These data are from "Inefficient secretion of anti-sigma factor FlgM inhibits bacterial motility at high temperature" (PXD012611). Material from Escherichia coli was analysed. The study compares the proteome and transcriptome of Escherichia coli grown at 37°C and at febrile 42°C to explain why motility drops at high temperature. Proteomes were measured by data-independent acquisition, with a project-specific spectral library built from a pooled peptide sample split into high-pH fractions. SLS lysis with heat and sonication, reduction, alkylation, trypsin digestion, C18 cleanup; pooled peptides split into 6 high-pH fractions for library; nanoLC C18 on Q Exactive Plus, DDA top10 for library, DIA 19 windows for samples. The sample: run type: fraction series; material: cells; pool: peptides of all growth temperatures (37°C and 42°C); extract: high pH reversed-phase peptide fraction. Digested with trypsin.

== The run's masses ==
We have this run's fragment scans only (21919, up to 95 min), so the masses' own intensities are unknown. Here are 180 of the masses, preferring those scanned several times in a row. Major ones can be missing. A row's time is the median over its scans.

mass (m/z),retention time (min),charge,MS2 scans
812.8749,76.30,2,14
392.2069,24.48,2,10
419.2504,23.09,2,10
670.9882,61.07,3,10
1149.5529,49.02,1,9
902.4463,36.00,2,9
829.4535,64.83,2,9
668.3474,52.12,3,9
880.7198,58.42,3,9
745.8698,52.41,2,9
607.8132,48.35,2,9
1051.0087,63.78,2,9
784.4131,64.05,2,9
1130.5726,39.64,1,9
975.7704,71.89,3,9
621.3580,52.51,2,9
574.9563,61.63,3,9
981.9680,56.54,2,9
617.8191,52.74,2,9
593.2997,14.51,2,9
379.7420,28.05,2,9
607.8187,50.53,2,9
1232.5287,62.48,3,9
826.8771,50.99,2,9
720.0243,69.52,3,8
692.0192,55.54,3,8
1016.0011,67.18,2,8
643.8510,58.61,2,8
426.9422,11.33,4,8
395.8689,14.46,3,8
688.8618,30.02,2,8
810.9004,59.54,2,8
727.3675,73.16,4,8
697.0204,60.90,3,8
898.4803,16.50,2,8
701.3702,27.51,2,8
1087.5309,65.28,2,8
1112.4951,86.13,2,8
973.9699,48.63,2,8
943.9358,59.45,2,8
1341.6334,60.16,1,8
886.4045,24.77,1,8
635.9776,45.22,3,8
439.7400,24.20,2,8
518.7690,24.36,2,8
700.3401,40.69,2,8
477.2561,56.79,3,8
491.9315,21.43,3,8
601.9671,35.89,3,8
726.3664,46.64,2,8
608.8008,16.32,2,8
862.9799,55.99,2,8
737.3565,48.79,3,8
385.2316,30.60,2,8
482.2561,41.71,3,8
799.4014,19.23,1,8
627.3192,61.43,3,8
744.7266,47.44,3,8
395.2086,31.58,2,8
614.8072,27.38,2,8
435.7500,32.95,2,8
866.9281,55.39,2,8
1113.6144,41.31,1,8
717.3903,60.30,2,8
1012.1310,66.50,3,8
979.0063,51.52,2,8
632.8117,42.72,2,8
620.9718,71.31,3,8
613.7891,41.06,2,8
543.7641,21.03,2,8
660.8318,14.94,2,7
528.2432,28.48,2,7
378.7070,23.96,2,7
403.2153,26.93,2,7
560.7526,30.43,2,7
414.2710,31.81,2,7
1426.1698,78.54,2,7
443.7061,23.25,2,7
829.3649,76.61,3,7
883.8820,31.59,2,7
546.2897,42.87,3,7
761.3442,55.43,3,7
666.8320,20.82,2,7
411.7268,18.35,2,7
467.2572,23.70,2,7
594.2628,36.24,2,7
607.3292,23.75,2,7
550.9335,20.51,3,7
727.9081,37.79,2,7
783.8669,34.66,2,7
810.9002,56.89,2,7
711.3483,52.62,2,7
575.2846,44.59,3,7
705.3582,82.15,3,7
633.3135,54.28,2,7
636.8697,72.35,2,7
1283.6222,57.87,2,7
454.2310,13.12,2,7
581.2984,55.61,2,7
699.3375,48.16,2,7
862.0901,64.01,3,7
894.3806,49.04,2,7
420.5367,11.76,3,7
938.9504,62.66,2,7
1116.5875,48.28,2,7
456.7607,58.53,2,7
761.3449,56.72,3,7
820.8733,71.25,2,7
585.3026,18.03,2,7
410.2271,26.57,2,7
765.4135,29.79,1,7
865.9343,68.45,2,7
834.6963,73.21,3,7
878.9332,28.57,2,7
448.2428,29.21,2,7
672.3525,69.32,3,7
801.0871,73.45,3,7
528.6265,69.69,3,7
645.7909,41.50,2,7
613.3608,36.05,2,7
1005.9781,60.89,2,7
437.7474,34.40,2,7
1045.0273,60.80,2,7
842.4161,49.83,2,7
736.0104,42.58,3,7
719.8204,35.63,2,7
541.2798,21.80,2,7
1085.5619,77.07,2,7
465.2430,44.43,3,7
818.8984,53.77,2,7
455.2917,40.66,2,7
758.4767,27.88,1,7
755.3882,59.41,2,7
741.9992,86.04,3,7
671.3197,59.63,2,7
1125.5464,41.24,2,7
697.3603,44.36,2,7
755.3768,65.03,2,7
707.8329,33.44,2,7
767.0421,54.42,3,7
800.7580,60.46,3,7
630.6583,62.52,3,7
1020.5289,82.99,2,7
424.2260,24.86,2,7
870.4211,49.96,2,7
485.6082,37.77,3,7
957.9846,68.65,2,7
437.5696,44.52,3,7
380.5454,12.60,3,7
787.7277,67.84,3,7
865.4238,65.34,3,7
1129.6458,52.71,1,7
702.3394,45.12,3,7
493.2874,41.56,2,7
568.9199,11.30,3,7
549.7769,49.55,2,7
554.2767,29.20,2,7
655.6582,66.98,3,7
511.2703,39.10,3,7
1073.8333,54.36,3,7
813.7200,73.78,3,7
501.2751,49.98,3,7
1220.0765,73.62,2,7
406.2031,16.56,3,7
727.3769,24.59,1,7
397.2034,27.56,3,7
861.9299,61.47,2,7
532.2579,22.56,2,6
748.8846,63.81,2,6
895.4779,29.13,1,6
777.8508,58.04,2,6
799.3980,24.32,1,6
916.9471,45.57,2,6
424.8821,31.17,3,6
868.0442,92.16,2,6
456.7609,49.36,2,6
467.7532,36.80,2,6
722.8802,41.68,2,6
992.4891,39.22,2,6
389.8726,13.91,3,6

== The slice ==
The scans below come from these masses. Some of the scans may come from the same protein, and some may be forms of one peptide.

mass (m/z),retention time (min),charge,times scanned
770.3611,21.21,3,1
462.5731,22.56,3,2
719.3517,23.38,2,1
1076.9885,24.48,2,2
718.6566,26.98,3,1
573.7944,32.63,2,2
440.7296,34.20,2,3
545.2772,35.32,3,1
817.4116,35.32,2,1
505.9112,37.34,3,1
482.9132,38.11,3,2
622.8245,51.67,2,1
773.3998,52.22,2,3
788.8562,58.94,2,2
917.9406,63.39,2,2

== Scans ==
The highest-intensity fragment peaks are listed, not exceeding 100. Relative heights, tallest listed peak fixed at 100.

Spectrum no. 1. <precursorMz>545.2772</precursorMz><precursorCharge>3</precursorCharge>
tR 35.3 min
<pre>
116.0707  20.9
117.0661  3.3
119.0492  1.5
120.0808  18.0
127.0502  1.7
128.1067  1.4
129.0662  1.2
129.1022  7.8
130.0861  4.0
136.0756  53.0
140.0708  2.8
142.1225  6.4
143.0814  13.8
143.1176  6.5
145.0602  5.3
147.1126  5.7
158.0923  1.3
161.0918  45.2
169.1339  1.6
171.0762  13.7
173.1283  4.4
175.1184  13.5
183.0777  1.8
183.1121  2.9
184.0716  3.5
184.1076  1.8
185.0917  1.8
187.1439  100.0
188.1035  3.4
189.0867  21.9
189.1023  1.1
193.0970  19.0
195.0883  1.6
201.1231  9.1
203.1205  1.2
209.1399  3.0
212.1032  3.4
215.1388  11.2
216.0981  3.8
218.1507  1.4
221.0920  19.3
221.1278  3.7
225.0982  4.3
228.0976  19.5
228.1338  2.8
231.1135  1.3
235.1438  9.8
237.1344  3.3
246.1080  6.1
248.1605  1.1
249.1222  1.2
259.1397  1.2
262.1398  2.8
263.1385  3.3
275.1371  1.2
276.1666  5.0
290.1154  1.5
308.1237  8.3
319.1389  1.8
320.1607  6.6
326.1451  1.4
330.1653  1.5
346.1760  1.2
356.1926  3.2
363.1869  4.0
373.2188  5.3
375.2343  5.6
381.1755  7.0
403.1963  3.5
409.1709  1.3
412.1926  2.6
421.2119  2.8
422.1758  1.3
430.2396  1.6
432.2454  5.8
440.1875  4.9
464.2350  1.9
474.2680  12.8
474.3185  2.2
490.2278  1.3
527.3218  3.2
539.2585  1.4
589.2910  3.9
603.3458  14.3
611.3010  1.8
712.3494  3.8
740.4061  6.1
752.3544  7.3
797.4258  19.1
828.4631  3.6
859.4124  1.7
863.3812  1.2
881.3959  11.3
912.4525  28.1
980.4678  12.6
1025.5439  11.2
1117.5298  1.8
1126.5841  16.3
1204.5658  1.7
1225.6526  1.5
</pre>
Peak labels: {"175.1184": "y1 +R", "276.1666": "y2 +T", "375.2343": "y3 +V", "603.3458": "y5 +EV", "740.4061": "y6 +H", "797.4258": "y7 +G", "912.4525": "y8 +D", "1025.5439": "y9 +L", "1126.5841": "y10 +T", "1225.6526": "y11 +V", "189.0867": "b2 +TS", "246.1080": "b3 +G", "409.1709": "b4 +Y", "158.0923": "y1-NH3", "259.1397": "y2-NH3", "171.0762": "b2-H2O", "228.0976": "b3-H2O", "490.2278": "b5-H2O", "161.0918": "a2", "381.1755": "a4", "290.1154": "internal-SGY-H2O", "308.1237": "internal-SGY", "320.1607": "internal-GYV", "330.1653": "internal-TLD", "136.0756": "imm(Y)"}
Top hit: TSGYVTLDGHEVVTR
Confidence: high
Next best: nothing close
Source protein: Ribose import ATP-binding protein RbsA 1 (rbsA1, Q8XAW7) (or a close relative)

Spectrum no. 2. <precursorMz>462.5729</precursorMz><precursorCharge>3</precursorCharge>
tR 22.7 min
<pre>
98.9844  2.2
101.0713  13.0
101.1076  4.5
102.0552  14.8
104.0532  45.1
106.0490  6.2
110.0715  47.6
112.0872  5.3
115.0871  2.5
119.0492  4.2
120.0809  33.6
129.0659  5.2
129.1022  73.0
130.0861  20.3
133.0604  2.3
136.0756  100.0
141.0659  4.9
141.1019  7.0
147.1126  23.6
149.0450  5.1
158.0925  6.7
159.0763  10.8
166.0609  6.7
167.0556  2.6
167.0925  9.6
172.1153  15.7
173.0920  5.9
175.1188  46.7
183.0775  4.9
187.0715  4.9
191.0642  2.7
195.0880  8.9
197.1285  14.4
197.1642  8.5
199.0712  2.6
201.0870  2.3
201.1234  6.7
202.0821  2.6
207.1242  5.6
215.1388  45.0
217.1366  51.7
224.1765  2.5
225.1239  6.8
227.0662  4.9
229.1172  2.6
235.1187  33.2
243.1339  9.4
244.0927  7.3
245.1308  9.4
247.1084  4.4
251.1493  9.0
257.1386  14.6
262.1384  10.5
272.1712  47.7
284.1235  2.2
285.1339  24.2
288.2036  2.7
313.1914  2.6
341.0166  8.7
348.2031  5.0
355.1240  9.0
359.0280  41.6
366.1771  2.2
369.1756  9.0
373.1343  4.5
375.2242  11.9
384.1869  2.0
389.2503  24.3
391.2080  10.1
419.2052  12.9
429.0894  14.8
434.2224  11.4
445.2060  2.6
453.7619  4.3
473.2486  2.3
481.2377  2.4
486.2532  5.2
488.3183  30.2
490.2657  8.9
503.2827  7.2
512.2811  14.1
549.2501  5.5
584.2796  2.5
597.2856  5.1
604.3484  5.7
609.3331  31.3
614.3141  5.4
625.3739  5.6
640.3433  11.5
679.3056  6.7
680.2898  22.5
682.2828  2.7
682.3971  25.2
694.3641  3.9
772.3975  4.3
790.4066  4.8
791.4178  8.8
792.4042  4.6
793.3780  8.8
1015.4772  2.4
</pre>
Peak labels: {"147.1126": "y1 +K", "262.1384": "y2 +D", "375.2242": "y3 +L", "512.2811": "y4 +H", "609.3331": "y5 +P", "772.3975": "y6 +Y", "1015.4772": "y8 +DQ", "486.2532": "b4", "614.3141": "b5 +Q", "129.1022": "y1-H2O", "130.0861": "y1-NH3", "224.1765": "b2-H2O", "235.1187": "b4-NH3++", "597.2856": "b5-NH3", "101.1076": "a1", "348.2031": "internal-PHL", "355.1240": "internal-EDQ-H2O", "366.1771": "internal-HLD", "373.1343": "internal-EDQ", "101.0713": "imm(Q)", "102.0552": "imm(E)", "110.0715": "imm(H)", "136.0756": "imm(Y)"}
Top hit: KLEDQYPHLDK
Confidence: high
Next best: nothing close
Source protein: Ribose import ATP-binding protein RbsA 1 (rbsA1, Q8XAW7) (or a close relative)

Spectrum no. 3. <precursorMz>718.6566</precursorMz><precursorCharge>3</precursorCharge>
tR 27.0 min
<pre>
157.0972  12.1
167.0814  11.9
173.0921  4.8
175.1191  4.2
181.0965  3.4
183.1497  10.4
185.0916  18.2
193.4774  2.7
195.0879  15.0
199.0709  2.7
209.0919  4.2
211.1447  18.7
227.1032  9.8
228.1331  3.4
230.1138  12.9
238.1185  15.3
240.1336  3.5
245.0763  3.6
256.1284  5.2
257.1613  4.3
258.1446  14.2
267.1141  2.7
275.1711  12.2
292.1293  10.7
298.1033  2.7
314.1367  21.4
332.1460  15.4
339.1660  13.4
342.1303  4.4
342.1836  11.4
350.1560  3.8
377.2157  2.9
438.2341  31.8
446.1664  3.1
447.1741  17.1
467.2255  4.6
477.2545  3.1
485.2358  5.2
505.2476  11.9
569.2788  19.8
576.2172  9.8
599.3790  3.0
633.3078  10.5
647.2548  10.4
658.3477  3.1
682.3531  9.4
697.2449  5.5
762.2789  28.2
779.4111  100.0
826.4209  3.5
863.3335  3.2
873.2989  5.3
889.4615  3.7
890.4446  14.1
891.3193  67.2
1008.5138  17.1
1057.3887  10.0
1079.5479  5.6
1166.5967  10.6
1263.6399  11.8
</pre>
Peak labels: {"275.1711": "y2 +QK", "438.2341": "y3 +Y", "569.2788": "y4 +M", "682.3531": "y5 +L", "779.4111": "y6 +P", "1008.5138": "y8 +TQ", "1079.5479": "y9 +A", "1166.5967": "y10 +S", "1263.6399": "y11 +P", "195.0879": "b2 +HG", "332.1460": "b3 +H", "447.1741": "b4 +N(+0.98)", "576.2172": "b5 +E", "647.2548": "b6 +A", "762.2789": "b7 +D", "891.3193": "b8 +E", "446.1664": "b8++", "257.1613": "y2-H2O", "258.1446": "y2-NH3", "890.4446": "y7-NH3", "314.1367": "b3-H2O", "873.2989": "b8-H2O", "1057.3887": "b10-H2O", "157.0972": "internal-PS-CO", "167.0814": "internal-PS-H2O", "173.0921": "internal-AT", "183.1497": "internal-PL-CO", "185.0916": "internal-PS", "209.0919": "internal-EP-H2O", "211.1447": "internal-PL", "227.1032": "internal-EP", "230.1138": "internal-TQ", "238.1185": "internal-PSA-H2O", "245.0763": "internal-N(+0.98)E", "256.1284": "internal-PSA", "292.1293": "internal-YQ", "342.1303": "internal-DEP", "342.1836": "internal-PLM", "485.2358": "internal-PSATQ", "505.2476": "internal-PLMY", "633.3078": "internal-PLMYQ"}
Top hit: HGHN(+0.98)EADEPSATQPLMYQK
Confidence: high
Next best: nothing close
Source protein: 2-oxoglutarate dehydrogenase E1 component (sucA, P0AFG5)

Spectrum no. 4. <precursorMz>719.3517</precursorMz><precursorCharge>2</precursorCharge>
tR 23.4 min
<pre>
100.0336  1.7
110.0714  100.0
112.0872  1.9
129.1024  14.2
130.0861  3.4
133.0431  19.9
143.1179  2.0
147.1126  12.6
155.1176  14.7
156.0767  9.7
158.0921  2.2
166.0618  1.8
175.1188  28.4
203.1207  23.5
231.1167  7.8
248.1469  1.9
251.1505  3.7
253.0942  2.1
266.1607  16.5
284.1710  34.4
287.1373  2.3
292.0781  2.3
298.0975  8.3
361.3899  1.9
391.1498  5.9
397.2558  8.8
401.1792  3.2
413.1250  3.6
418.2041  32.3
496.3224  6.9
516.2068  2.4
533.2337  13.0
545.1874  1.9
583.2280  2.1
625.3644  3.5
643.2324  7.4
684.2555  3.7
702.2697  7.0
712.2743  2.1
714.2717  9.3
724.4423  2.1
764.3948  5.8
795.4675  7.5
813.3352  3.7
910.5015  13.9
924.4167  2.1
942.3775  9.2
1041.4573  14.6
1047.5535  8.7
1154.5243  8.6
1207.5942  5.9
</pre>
Peak labels: {"147.1126": "y1 +K", "284.1710": "y2 +H", "397.2558": "y3 +L", "496.3224": "y4 +V", "625.3644": "y5 +E", "724.4423": "y6 +V", "795.4675": "y7 +A", "910.5015": "y8 +D", "1047.5535": "y9 +H", "1207.5942": "y10 +C(+57.02)", "231.1167": "b2 +VM", "391.1498": "b3 +C(+57.02)", "643.2324": "b5 +HD", "714.2717": "b6 +A", "813.3352": "b7 +V", "942.3775": "b8 +E", "1041.4573": "b9 +V", "1154.5243": "b10 +L", "129.1024": "y1-H2O", "130.0861": "y1-NH3", "266.1607": "y2-H2O", "203.1207": "a2", "251.1505": "internal-LH", "253.0942": "internal-HD", "292.0781": "internal-MC(+57.02)", "298.0975": "internal-C(+57.02)H", "413.1250": "internal-C(+57.02)HD", "110.0714": "imm(H)", "133.0431": "imm(C(cam))"}
Top hit: VMC(+57.02)HDAVEVLHK
Confidence: high
Next best: nothing close
Source protein: tRNA (guanine-N(7)-)-methyltransferase (trmB, P0A8I6)

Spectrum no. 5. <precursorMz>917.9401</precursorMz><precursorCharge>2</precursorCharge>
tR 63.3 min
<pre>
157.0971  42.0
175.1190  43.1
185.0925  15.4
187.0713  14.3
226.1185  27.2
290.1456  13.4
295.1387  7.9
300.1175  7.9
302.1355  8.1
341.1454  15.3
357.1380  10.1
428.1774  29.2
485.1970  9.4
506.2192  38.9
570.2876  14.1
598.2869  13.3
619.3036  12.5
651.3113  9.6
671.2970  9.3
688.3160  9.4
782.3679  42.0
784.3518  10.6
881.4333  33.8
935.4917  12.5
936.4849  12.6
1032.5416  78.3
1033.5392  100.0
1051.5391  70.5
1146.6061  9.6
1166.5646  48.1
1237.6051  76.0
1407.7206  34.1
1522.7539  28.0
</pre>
Peak labels: {"175.1190": "y1 +R", "290.1456": "y2 +D", "506.2192": "y4 +SE", "619.3036": "y5 +I", "782.3679": "y6 +Y", "881.4333": "y7 +V", "1051.5391": "y9 +GI", "1166.5646": "y10 +N(+0.98)", "1237.6051": "y11 +A", "1407.7206": "y13 +GL", "1522.7539": "y14 +D", "185.0925": "b2 +SP", "428.1774": "b4 +QD", "485.1970": "b5 +G", "598.2869": "b6 +L", "784.3518": "b8 +AN(+0.98)", "1033.5392": "y9-H2O", "295.1387": "b3-H2O", "651.3113": "b7-H2O", "157.0971": "a2", "570.2876": "a6", "187.0713": "internal-AN(+0.98)", "226.1185": "internal-PQ", "341.1454": "internal-PQD"}
Top hit: SPQDGLAN(+0.98)GIVYISEDR
Confidence: high
Next best: nothing close
Source protein: Ribose import ATP-binding protein RbsA 1 (rbsA1, Q8XAW7) (or a close relative)

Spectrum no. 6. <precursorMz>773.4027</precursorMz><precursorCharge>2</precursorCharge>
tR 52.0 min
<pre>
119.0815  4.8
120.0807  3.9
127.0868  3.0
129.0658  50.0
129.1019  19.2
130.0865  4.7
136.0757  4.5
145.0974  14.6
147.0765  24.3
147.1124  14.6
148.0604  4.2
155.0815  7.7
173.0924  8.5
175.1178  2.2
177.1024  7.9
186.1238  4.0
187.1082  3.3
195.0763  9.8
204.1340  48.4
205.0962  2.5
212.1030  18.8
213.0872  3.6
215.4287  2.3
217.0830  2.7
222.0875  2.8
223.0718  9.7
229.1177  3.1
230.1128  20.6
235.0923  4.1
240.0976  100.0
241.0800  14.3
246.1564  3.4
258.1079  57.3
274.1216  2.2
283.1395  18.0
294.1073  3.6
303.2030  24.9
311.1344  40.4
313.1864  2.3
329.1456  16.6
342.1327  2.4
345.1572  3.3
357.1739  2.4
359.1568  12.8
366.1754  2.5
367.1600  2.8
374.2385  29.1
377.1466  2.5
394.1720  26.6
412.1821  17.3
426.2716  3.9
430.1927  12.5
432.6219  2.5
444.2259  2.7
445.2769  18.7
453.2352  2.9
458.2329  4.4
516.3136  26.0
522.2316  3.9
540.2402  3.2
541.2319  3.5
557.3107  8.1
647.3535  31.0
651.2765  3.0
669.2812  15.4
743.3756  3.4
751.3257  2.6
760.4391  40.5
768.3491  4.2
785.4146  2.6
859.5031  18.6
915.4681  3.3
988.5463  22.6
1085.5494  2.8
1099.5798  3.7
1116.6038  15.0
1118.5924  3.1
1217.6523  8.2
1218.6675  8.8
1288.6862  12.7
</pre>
Peak labels: {"147.1124": "y1 +K", "204.1340": "y2 +G", "303.2030": "y3 +V", "374.2385": "y4 +A", "445.2769": "y5 +A", "516.3136": "y6 +A", "647.3535": "y7 +M", "760.4391": "y8 +L", "859.5031": "y9 +V", "988.5463": "y10 +E", "1116.6038": "y11 +Q", "1217.6523": "y12 +T", "1288.6862": "y13 +A", "258.1079": "b2 +EQ", "329.1456": "b3 +A", "430.1927": "b4 +T", "129.1019": "y1-H2O", "130.0865": "y1-NH3", "186.1238": "y2-H2O", "187.1082": "y2-NH3", "1099.5798": "y11-NH3", "240.0976": "b2-H2O", "241.0800": "b2-NH3", "311.1344": "b3-H2O", "412.1821": "b4-H2O", "540.2402": "b5-H2O", "669.2812": "b6-H2O", "768.3491": "b7-H2O", "230.1128": "a2", "145.0974": "internal-AT-CO", "155.0815": "internal-AT-H2O", "173.0924": "internal-AT", "229.1177": "internal-EV", "274.1216": "internal-MAA", "313.1864": "internal-AAAV", "345.1572": "internal-MAAA", "357.1739": "internal-QEV", "359.1568": "internal-TQE"}
Top hit: EQATQEVLMAAAVGK
Confidence: high
Next best: nothing close
Source protein: Ribose import ATP-binding protein RbsA 1 (rbsA1, Q8XAW7) (or a close relative)

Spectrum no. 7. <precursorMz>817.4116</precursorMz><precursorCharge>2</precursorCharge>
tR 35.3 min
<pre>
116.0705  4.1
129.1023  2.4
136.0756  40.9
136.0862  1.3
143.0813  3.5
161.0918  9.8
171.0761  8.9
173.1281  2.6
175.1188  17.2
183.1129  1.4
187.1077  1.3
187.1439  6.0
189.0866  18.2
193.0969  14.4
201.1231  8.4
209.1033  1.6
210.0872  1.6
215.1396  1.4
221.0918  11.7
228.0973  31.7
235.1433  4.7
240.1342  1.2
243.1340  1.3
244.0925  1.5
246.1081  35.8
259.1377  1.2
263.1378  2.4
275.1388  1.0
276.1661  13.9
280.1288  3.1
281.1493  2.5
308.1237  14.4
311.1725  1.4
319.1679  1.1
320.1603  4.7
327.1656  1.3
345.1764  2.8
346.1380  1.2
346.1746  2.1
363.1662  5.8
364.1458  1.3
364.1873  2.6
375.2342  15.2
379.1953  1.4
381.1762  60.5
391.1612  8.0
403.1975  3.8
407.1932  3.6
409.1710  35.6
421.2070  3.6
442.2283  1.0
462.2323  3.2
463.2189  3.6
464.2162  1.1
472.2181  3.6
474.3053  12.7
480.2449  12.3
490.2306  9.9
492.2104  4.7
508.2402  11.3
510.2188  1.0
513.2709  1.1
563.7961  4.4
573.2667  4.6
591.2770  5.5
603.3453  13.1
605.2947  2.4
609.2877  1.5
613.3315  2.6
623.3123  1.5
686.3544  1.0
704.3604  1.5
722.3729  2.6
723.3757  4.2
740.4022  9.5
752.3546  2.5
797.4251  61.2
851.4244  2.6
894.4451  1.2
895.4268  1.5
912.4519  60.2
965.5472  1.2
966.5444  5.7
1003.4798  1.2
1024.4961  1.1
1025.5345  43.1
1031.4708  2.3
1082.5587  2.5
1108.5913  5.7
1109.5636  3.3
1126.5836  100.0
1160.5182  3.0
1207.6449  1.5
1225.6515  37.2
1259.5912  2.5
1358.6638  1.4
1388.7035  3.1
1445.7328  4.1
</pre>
The same neutral mass as scan 1, in a different charge state and at about the same time. Recurring here: scan 1's y3, y5, y6, y7, y8, y9, y10 and y11.
Peak labels: {"175.1188": "y1 +R", "276.1661": "y2 +T", "375.2342": "y3 +V", "474.3053": "y4 +V", "603.3453": "y5 +E", "740.4022": "y6 +H", "797.4251": "y7 +G", "912.4519": "y8 +D", "1025.5345": "y9 +L", "513.2709": "y9++", "1126.5836": "y10 +T", "563.7961": "y10++", "1225.6515": "y11 +V", "613.3315": "y11++", "1388.7035": "y12 +Y", "1445.7328": "y13 +G", "723.3757": "y13++", "189.0866": "b2 +TS", "246.1081": "b3 +G", "409.1710": "b4 +Y", "508.2402": "b5 +V", "609.2877": "b6 +T", "722.3729": "b7 +L", "1031.4708": "b10 +DGH", "1160.5182": "b11 +E", "1259.5912": "b12 +V", "1358.6638": "b13 +V", "259.1377": "y2-NH3", "894.4451": "y8-H2O", "895.4268": "y8-NH3", "1109.5636": "y10-NH3", "1207.6449": "y11-H2O", "686.3544": "y12-NH3++", "171.0761": "b2-H2O", "228.0973": "b3-H2O", "391.1612": "b4-H2O", "490.2306": "b5-H2O", "591.2770": "b6-H2O", "704.3604": "b7-H2O", "161.0918": "a2", "381.1762": "a4", "480.2449": "a5", "1003.4798": "a10", "173.1281": "internal-VT-CO", "183.1129": "internal-VT-H2O", "187.1439": "internal-TL-CO", "193.0969": "internal-GY-CO", "201.1231": "internal-VT", "215.1396": "internal-TL", "221.0918": "internal-GY", "235.1433": "internal-YV-CO", "263.1378": "internal-YV", "308.1237": "internal-SGY", "320.1603": "internal-GYV", "346.1746": "internal-YVT-H2O", "364.1873": "internal-YVT", "407.1932": "internal-SGYV", "421.2070": "internal-GYVT", "136.0756": "imm(Y)"}
Top hit: TSGYVTLDGHEVVTR
Confidence: high
Next best: nothing close
Source protein: Ribose import ATP-binding protein RbsA 1 (rbsA1, Q8XAW7) (or a close relative)

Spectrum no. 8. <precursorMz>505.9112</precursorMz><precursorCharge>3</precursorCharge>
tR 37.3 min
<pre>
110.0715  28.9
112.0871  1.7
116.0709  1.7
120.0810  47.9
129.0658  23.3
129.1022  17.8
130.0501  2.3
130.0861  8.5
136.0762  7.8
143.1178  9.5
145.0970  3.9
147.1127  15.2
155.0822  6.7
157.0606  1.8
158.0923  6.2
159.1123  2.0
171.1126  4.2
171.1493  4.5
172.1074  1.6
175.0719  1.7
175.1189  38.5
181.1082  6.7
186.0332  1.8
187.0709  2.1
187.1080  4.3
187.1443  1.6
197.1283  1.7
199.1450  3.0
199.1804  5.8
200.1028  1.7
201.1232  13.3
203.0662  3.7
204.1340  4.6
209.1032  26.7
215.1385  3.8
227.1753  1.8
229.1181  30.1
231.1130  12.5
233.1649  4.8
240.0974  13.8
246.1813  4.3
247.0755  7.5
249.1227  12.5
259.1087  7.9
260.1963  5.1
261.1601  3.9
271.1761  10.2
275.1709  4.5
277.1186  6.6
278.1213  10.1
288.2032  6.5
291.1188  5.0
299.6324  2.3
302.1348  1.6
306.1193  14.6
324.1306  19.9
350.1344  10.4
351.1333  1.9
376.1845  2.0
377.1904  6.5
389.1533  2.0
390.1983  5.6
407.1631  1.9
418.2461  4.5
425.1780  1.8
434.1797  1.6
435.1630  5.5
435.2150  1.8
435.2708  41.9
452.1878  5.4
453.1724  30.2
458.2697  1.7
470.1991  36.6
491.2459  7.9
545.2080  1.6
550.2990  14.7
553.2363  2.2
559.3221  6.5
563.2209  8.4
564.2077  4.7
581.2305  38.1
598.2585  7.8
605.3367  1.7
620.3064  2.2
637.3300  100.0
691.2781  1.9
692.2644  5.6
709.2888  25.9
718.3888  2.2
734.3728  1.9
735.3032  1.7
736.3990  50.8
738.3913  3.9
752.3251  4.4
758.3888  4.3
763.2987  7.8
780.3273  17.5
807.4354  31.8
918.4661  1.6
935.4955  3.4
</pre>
Peak labels: {"175.1189": "y1 +R", "288.2032": "y2 +I", "435.2708": "y3 +F", "550.2990": "y4 +D", "637.3300": "y5 +S", "736.3990": "y6 +V", "807.4354": "y7 +A", "935.4955": "y8 +Q", "209.1032": "b2 +HA", "324.1306": "b3 +D", "453.1724": "b4 +E", "581.2305": "b5 +Q", "291.1188": "b5++", "709.2888": "b6 +Q", "780.3273": "b7 +A", "158.0923": "y1-NH3", "271.1761": "y2-NH3", "418.2461": "y3-NH3", "620.3064": "y5-NH3", "718.3888": "y6-H2O", "918.4661": "y8-NH3", "306.1193": "b3-H2O", "435.1630": "b4-H2O", "563.2209": "b5-H2O", "564.2077": "b5-NH3", "691.2781": "b6-H2O", "692.2644": "b6-NH3", "763.2987": "b7-NH3", "181.1082": "a2", "425.1780": "a4", "553.2363": "a5", "143.1178": "internal-AV-CO", "159.1123": "internal-VS-CO", "171.1126": "internal-AV", "172.1074": "internal-QA-CO", "175.0719": "internal-SD-CO", "187.0709": "internal-AD", "187.1080": "internal-VS", "200.1028": "internal-QA", "203.0662": "internal-SD", "233.1649": "internal-FI-CO", "261.1601": "internal-FI", "302.1348": "internal-VSD", "350.1344": "internal-SDF", "376.1845": "internal-DFI", "110.0715": "imm(H)", "112.0871": "imm(R-NH3)", "120.0810": "imm(F)"}
Top hit: HADEQQAVSDFIR
Confidence: high
Next best: nothing close
Source protein: Ribose import ATP-binding protein RbsA 1 (rbsA1, Q8XAW7) (or a close relative)

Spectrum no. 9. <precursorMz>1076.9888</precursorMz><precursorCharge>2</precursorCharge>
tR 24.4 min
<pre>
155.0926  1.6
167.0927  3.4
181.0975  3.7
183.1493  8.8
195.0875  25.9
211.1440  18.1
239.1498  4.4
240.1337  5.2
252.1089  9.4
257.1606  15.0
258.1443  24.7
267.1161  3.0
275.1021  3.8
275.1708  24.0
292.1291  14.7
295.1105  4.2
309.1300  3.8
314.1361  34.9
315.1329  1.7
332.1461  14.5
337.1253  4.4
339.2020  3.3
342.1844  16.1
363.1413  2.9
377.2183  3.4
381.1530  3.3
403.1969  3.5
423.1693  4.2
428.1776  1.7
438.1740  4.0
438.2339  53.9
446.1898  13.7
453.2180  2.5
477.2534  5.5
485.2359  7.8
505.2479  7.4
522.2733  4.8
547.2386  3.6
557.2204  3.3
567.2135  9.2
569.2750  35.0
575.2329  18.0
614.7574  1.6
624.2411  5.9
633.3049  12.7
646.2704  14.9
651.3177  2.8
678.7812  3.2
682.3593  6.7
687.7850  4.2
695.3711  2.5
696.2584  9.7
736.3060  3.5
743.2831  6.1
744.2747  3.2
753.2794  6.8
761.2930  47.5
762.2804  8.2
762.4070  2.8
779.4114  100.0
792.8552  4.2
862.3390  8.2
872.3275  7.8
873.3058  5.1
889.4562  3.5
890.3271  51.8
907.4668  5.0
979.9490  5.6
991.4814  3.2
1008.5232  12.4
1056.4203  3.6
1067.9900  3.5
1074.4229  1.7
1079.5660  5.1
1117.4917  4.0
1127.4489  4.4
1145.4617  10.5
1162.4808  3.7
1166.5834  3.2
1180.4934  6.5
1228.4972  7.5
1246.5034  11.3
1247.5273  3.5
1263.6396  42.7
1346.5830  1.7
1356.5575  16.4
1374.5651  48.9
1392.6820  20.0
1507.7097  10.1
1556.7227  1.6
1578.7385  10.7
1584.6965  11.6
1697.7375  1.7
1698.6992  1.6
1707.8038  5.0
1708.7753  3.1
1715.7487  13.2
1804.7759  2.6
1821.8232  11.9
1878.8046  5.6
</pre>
Relative to scan 3, the neutral mass is about 0.98 Da lighter. Shared peaks include that scan's y3, y4, y5, y6, y8, y9, y10 and y11. Shifted by that mass: scan 3's b4 to 446.1898, b5 to 575.2329, b6 to 646.2704, b7 to 761.2930.
Peak labels: {"275.1708": "y2 +QK", "438.2339": "y3 +Y", "569.2750": "y4 +M", "682.3593": "y5 +L", "779.4114": "y6 +P", "907.4668": "y7 +Q", "1008.5232": "y8 +T", "1079.5660": "y9 +A", "1166.5834": "y10 +S", "1263.6396": "y11 +P", "1392.6820": "y12 +E", "1507.7097": "y13 +D", "1578.7385": "y14 +A", "1707.8038": "y15 +E", "1821.8232": "y16 +N", "979.9490": "y17++ +H", "195.0875": "b2 +HG", "332.1461": "b3 +H", "446.1898": "b4 +N", "575.2329": "b5 +E", "646.2704": "b6 +A", "761.2930": "b7 +D", "1074.4229": "b10 +EPS", "1145.4617": "b11 +A", "1246.5034": "b12 +T", "1374.5651": "b13 +Q", "687.7850": "b13++", "736.3060": "b14++ +P", "1584.6965": "b15 +L", "792.8552": "b15++", "1715.7487": "b16 +M", "1878.8046": "b17 +Y", "257.1606": "y2-H2O", "258.1443": "y2-NH3", "991.4814": "y8-NH3", "314.1361": "b3-H2O", "428.1776": "b4-H2O", "557.2204": "b5-H2O", "743.2831": "b7-H2O", "744.2747": "b7-NH3", "872.3275": "b8-H2O", "873.3058": "b8-NH3", "1056.4203": "b10-H2O", "1127.4489": "b11-H2O", "1228.4972": "b12-H2O", "614.7574": "b12-H2O++", "1356.5575": "b13-H2O", "678.7812": "b13-H2O++", "1697.7375": "b16-H2O", "167.0927": "a2", "547.2386": "a5", "1067.9900": "prec-H2O++", "183.1493": "internal-PL-CO", "211.1440": "internal-PL", "252.1089": "internal-HN", "267.1161": "internal-MY-CO", "292.1291": "internal-YQ", "295.1105": "internal-MY", "309.1300": "internal-GHN", "339.2020": "internal-QPL", "342.1844": "internal-PLM", "363.1413": "internal-HNE-H2O", "381.1530": "internal-HNE", "423.1693": "internal-MYQ", "438.1740": "internal-GHNE", "485.2359": "internal-PSATQ", "505.2479": "internal-PLMY", "633.3049": "internal-PLMYQ"}
Top hit: HGHNEADEPSATQPLMYQK
Confidence: high
Next best: nothing close
Source protein: 2-oxoglutarate dehydrogenase E1 component (sucA, P0AFG5)

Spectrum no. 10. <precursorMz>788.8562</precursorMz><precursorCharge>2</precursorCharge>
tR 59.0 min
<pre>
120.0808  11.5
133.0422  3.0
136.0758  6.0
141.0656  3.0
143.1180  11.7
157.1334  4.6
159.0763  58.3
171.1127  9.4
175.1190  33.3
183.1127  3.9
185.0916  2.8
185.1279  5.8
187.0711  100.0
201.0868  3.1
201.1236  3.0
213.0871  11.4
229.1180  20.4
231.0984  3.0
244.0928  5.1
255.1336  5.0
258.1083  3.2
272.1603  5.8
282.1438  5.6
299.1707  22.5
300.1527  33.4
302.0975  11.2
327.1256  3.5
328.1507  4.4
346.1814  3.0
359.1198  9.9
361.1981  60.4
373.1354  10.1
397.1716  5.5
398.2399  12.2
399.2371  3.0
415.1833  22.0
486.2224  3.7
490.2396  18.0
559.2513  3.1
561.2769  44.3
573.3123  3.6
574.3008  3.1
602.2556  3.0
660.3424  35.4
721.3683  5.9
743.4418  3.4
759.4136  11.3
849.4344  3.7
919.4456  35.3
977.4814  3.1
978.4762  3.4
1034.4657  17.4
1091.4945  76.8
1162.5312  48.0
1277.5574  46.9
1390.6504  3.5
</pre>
Peak labels: {"175.1190": "y1 +R", "361.1981": "y2 +W", "490.2396": "y3 +E", "561.2769": "y4 +A", "660.3424": "y5 +V", "759.4136": "y6 +V", "919.4456": "y7 +C(+57.02)", "1034.4657": "y8 +D", "1091.4945": "y9 +G", "1162.5312": "y10 +A", "1277.5574": "y11 +D", "1390.6504": "y12 +L", "187.0711": "b2 +DA", "300.1527": "b3 +L", "415.1833": "b4 +D", "486.2224": "b5 +A", "282.1438": "b3-H2O", "397.1716": "b4-H2O", "159.0763": "a2", "272.1603": "a3", "143.1180": "internal-VA-CO", "157.1334": "internal-AL-CO", "171.1127": "internal-VA", "185.1279": "internal-AL", "201.0868": "internal-AE", "201.1236": "internal-LD-CO", "229.1180": "internal-LD", "244.0928": "internal-DAG", "359.1198": "internal-DAGD", "133.0422": "imm(C(cam))"}
Top hit: DALDAGDC(+57.02)VVAEWR
Confidence: high
Next best: nothing close
Source protein: 2-oxoglutarate dehydrogenase E1 component (sucA, P0AFG5)

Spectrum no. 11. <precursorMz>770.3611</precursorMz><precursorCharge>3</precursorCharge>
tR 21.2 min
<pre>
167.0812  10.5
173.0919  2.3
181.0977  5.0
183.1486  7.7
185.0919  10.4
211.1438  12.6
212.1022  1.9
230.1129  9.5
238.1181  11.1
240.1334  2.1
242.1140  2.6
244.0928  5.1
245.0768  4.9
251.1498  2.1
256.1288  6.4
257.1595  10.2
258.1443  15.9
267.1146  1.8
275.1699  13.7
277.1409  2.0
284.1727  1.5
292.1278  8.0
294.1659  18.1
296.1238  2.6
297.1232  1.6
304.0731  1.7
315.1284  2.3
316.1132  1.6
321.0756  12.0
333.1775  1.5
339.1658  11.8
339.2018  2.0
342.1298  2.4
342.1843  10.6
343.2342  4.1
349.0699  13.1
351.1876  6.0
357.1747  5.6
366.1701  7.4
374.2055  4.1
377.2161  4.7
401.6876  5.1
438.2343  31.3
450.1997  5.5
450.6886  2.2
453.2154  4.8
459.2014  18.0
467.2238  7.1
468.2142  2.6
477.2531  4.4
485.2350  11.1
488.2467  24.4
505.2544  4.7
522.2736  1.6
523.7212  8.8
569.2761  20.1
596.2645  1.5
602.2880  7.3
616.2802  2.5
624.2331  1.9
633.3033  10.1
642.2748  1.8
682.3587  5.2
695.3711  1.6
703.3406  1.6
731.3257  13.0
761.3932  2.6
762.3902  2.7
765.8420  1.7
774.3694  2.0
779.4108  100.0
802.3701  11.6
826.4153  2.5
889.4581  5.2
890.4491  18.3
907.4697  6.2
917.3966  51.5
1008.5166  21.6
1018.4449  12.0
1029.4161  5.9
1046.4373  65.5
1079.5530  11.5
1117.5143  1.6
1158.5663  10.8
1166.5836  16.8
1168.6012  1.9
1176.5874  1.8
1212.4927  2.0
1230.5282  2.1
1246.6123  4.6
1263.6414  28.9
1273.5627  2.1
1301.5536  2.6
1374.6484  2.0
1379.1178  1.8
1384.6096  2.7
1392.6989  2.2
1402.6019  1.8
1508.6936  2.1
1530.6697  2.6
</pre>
Compared with scan 9, this peptide measures about 156.10 Da heavier. Shared peaks include scan 9's y4, y5, y6, y7, y8, y9, y10 and y11. Moved by the same mass: that scan's b2 to 351.1876 (b3 here), b3 to 488.2467 (b4 here), b4 to 602.2880 (b5 here), b5 to 731.3257 (b6 here), b6 to 802.3701 (b7 here).
Peak labels: {"275.1699": "y2 +QK", "438.2343": "y3 +Y", "569.2761": "y4 +M", "682.3587": "y5 +L", "779.4108": "y6 +P", "907.4697": "y7 +Q", "1008.5166": "y8 +T", "1079.5530": "y9 +A", "1166.5836": "y10 +S", "1263.6414": "y11 +P", "294.1659": "b2 +RH", "351.1876": "b3 +G", "488.2467": "b4 +H", "602.2880": "b5 +N", "731.3257": "b6 +E", "366.1701": "b6++", "802.3701": "b7 +A", "401.6876": "b7++", "917.3966": "b8 +D", "459.2014": "b8++", "1046.4373": "b9 +E", "523.7212": "b9++", "1230.5282": "b11 +PS", "1301.5536": "b12 +A", "1402.6019": "b13 +T", "1530.6697": "b14 +Q", "765.8420": "b14++", "257.1595": "y2-H2O", "258.1443": "y2-NH3", "762.3902": "y6-NH3", "890.4491": "y7-NH3", "1246.6123": "y11-NH3", "277.1409": "b2-NH3", "333.1775": "b3-H2O", "450.1997": "b8-H2O++", "450.6886": "b8-NH3++", "1029.4161": "b9-NH3", "642.2748": "b12-H2O++", "1384.6096": "b13-H2O", "703.3406": "a6", "774.3694": "a7", "1018.4449": "a9", "1273.5627": "a12", "167.0812": "internal-PS-H2O", "173.0919": "internal-AT", "183.1486": "internal-PL-CO", "185.0919": "internal-PS", "211.1438": "internal-PL", "212.1022": "internal-TQ-H2O", "230.1129": "internal-TQ", "238.1181": "internal-PSA-H2O", "244.0928": "internal-NE", "245.0768": "internal-DE", "256.1288": "internal-PSA", "292.1278": "internal-YQ", "315.1284": "internal-NEA", "316.1132": "internal-EAD", "339.2018": "internal-QPL", "342.1298": "internal-DEP", "342.1843": "internal-PLM", "357.1747": "internal-PSAT", "485.2350": "internal-PSATQ", "633.3033": "internal-PLMYQ"}
Top hit: RHGHNEADEPSATQPLMYQK
Confidence: high
Next best: nothing close
Source protein: 2-oxoglutarate dehydrogenase E1 component (sucA, P0AFG5)

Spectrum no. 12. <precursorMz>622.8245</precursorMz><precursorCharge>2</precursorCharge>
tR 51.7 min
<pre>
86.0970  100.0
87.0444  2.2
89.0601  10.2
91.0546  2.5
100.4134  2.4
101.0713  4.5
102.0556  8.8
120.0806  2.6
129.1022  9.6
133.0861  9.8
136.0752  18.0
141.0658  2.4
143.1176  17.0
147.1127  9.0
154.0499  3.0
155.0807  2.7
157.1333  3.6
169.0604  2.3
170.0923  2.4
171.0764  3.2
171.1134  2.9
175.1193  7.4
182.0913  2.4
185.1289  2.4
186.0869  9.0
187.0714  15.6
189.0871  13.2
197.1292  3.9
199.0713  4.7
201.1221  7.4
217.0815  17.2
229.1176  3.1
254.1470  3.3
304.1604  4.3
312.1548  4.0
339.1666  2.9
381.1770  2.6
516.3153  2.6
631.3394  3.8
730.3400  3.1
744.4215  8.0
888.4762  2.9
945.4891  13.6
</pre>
Peak labels: {"175.1193": "y1 +R", "304.1604": "y2 +E", "516.3153": "y4 +LV", "631.3394": "y5 +D", "744.4215": "y6 +L", "888.4762": "y8 +GS", "945.4891": "y9 +G", "187.0714": "b2 +EG", "169.0604": "b2-H2O", "339.1666": "b4-H2O", "102.0556": "a1", "143.1176": "internal-GL-CO", "171.1134": "internal-GL", "201.1221": "internal-SL", "229.1176": "internal-LD", "86.0970": "imm(L/I)"}
Top hit: EGLGGSLDLVER
Confidence: high
Next best: nothing close
Source protein: Glycogen debranching enzyme (glgX, P15067)

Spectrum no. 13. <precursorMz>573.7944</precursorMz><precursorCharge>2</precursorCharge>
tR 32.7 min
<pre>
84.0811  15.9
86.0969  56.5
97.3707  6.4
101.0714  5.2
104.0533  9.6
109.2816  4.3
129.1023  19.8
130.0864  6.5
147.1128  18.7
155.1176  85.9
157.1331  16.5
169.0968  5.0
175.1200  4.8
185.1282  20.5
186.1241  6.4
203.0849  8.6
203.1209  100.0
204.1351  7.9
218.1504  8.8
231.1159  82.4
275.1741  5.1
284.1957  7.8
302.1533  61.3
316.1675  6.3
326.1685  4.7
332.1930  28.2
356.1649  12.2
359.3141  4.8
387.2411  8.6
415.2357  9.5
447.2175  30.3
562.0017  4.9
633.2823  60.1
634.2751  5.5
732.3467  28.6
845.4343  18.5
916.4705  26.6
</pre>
Peak labels: {"147.1128": "y1 +K", "204.1351": "y2 +G", "275.1741": "y3 +A", "332.1930": "y4 +G", "447.2175": "y5 +N(+0.98)", "633.2823": "y7 +GE", "732.3467": "y8 +V", "845.4343": "y9 +L", "916.4705": "y10 +A", "231.1159": "b2 +VM", "302.1533": "b3 +A", "415.2357": "b4 +L", "129.1023": "y1-H2O", "130.0864": "y1-NH3", "186.1241": "y2-H2O", "203.1209": "a2", "387.2411": "a4", "157.1331": "internal-AL-CO", "185.1282": "internal-AL", "203.0849": "internal-MA", "284.1957": "internal-ALV", "316.1675": "internal-MAL", "84.0811": "imm(K-NH3)", "86.0969": "imm(L/I)", "104.0533": "imm(M)"}
Top hit: VMALVGEN(+0.98)GAGK
Confidence: high
Next best: nothing close
Source protein: Ribose import ATP-binding protein RbsA 1 (rbsA1, Q8XAW7) (or a close relative)

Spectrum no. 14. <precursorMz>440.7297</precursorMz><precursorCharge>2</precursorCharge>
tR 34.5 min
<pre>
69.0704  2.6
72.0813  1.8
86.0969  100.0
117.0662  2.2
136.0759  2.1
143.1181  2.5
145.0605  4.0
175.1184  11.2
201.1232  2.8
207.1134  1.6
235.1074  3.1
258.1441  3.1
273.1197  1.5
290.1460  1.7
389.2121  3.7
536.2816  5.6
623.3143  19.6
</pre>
Peak labels: {"175.1184": "y1 +R", "290.1460": "y2 +D", "389.2121": "y3 +V", "536.2816": "y4 +F", "623.3143": "y5 +S", "145.0605": "b2 +SG", "258.1441": "b3 +I", "273.1197": "y2-NH3", "117.0662": "a2", "201.1232": "internal-IS", "207.1134": "internal-SF-CO", "235.1074": "internal-SF", "72.0813": "imm(V)", "86.0969": "imm(L/I)"}
Top hit: SGISFVDR
Confidence: high
Next best: nothing close
Source protein: PTS system galactitol-specific EIIA component (gatA, P69814)

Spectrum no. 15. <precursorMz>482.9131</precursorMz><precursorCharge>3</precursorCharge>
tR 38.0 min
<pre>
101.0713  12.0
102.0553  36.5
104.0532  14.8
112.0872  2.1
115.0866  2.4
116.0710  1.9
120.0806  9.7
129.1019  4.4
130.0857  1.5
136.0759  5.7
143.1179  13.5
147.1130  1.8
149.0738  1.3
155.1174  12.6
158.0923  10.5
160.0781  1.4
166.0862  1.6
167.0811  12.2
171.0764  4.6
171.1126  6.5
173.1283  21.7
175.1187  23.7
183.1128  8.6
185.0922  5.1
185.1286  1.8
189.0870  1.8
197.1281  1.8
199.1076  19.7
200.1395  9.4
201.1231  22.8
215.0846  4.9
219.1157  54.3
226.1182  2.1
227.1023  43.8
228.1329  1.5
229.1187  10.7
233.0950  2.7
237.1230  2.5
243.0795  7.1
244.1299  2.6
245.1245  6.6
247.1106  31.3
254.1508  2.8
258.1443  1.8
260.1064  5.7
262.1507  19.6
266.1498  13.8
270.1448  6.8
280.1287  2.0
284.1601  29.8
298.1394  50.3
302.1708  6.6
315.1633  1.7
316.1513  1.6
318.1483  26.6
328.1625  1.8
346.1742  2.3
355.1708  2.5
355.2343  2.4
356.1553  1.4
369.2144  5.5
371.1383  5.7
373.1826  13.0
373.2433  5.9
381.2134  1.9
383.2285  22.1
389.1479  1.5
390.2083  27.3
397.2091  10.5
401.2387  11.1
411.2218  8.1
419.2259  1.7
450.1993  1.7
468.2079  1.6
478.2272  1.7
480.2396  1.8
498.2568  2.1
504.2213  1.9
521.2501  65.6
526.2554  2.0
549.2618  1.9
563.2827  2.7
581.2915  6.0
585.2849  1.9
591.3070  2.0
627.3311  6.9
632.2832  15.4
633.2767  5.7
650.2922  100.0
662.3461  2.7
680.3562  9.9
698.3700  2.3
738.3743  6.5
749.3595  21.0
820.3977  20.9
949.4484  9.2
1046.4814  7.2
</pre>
Peak labels: {"175.1187": "y1 +R", "262.1507": "y2 +S", "390.2083": "y3 +Q", "521.2501": "y4 +M", "650.2922": "y5 +E", "749.3595": "y6 +V", "820.3977": "y7 +A", "949.4484": "y8 +E", "201.1231": "b2 +IS", "302.1708": "b3 +T", "401.2387": "b4 +V", "627.3311": "b6 +PE", "698.3700": "b7 +A", "158.0923": "y1-NH3", "245.1245": "y2-NH3", "373.1826": "y3-NH3", "504.2213": "y4-NH3", "632.2832": "y5-H2O", "183.1128": "b2-H2O", "284.1601": "b3-H2O", "383.2285": "b4-H2O", "680.3562": "b7-H2O", "173.1283": "a2", "373.2433": "a4", "143.1179": "internal-AV-CO", "171.0764": "internal-ST-H2O", "171.1126": "internal-AV", "189.0870": "internal-ST", "197.1281": "internal-VP", "199.1076": "internal-PE-CO", "227.1023": "internal-PE", "229.1187": "internal-VE", "260.1064": "internal-MQ", "280.1287": "internal-PEA-H2O", "298.1394": "internal-PEA", "371.1383": "internal-EMQ-H2O", "389.1479": "internal-EMQ", "397.2091": "internal-VPEA", "101.0713": "imm(Q)", "102.0553": "imm(E)", "104.0532": "imm(M)", "112.0872": "imm(R-NH3)"}
Top hit: ISTVPEAVEMQSR
Confidence: high
Next best: nothing close
Source protein: 2-oxoglutarate dehydrogenase E1 component (sucA, P0AFG5)

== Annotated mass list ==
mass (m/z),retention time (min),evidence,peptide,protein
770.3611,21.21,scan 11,RHGHNEADEPSATQPLMYQK,sucA
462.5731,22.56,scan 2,KLEDQYPHLDK,rbsA1 (or a close relative)
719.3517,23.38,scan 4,VMC(+57.02)HDAVEVLHK,trmB
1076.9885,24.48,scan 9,HGHNEADEPSATQPLMYQK,sucA
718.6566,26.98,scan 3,HGHN(+0.98)EADEPSATQPLMYQK,sucA
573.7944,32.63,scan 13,VMALVGEN(+0.98)GAGK,rbsA1 (or a close relative)
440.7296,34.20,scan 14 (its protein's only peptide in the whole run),SGISFVDR,gatA (rests on one peptide)
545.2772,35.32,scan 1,TSGYVTLDGHEVVTR,rbsA1 (or a close relative)
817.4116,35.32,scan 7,TSGYVTLDGHEVVTR,rbsA1 (or a close relative)
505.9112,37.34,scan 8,HADEQQAVSDFIR,rbsA1 (or a close relative)
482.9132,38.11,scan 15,ISTVPEAVEMQSR,sucA
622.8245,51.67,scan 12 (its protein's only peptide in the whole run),EGLGGSLDLVER,glgX (rests on one peptide)
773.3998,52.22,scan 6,EQATQEVLMAAAVGK,rbsA1 (or a close relative)
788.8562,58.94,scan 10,DALDAGDC(+57.02)VVAEWR,sucA
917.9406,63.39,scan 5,SPQDGLAN(+0.98)GIVYISEDR,rbsA1 (or a close relative)

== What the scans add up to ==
- Scans 1, 2, 5, 6, 7, 8 and 13: 6 peptides of Ribose import ATP-binding protein RbsA 1 (rbsA1, Q8XAW7). These scans cover residues 32-43, 241-251, 305-336, 368-380 and 480-494 of its 501 residues. Each could also come from a close relative.
- Scans 3, 9, 10, 11 and 15: 4 peptides of 2-oxoglutarate dehydrogenase E1 component (sucA, P0AFG5). These scans cover residues 457-476, 511-524 and 561-573 of its 933 residues.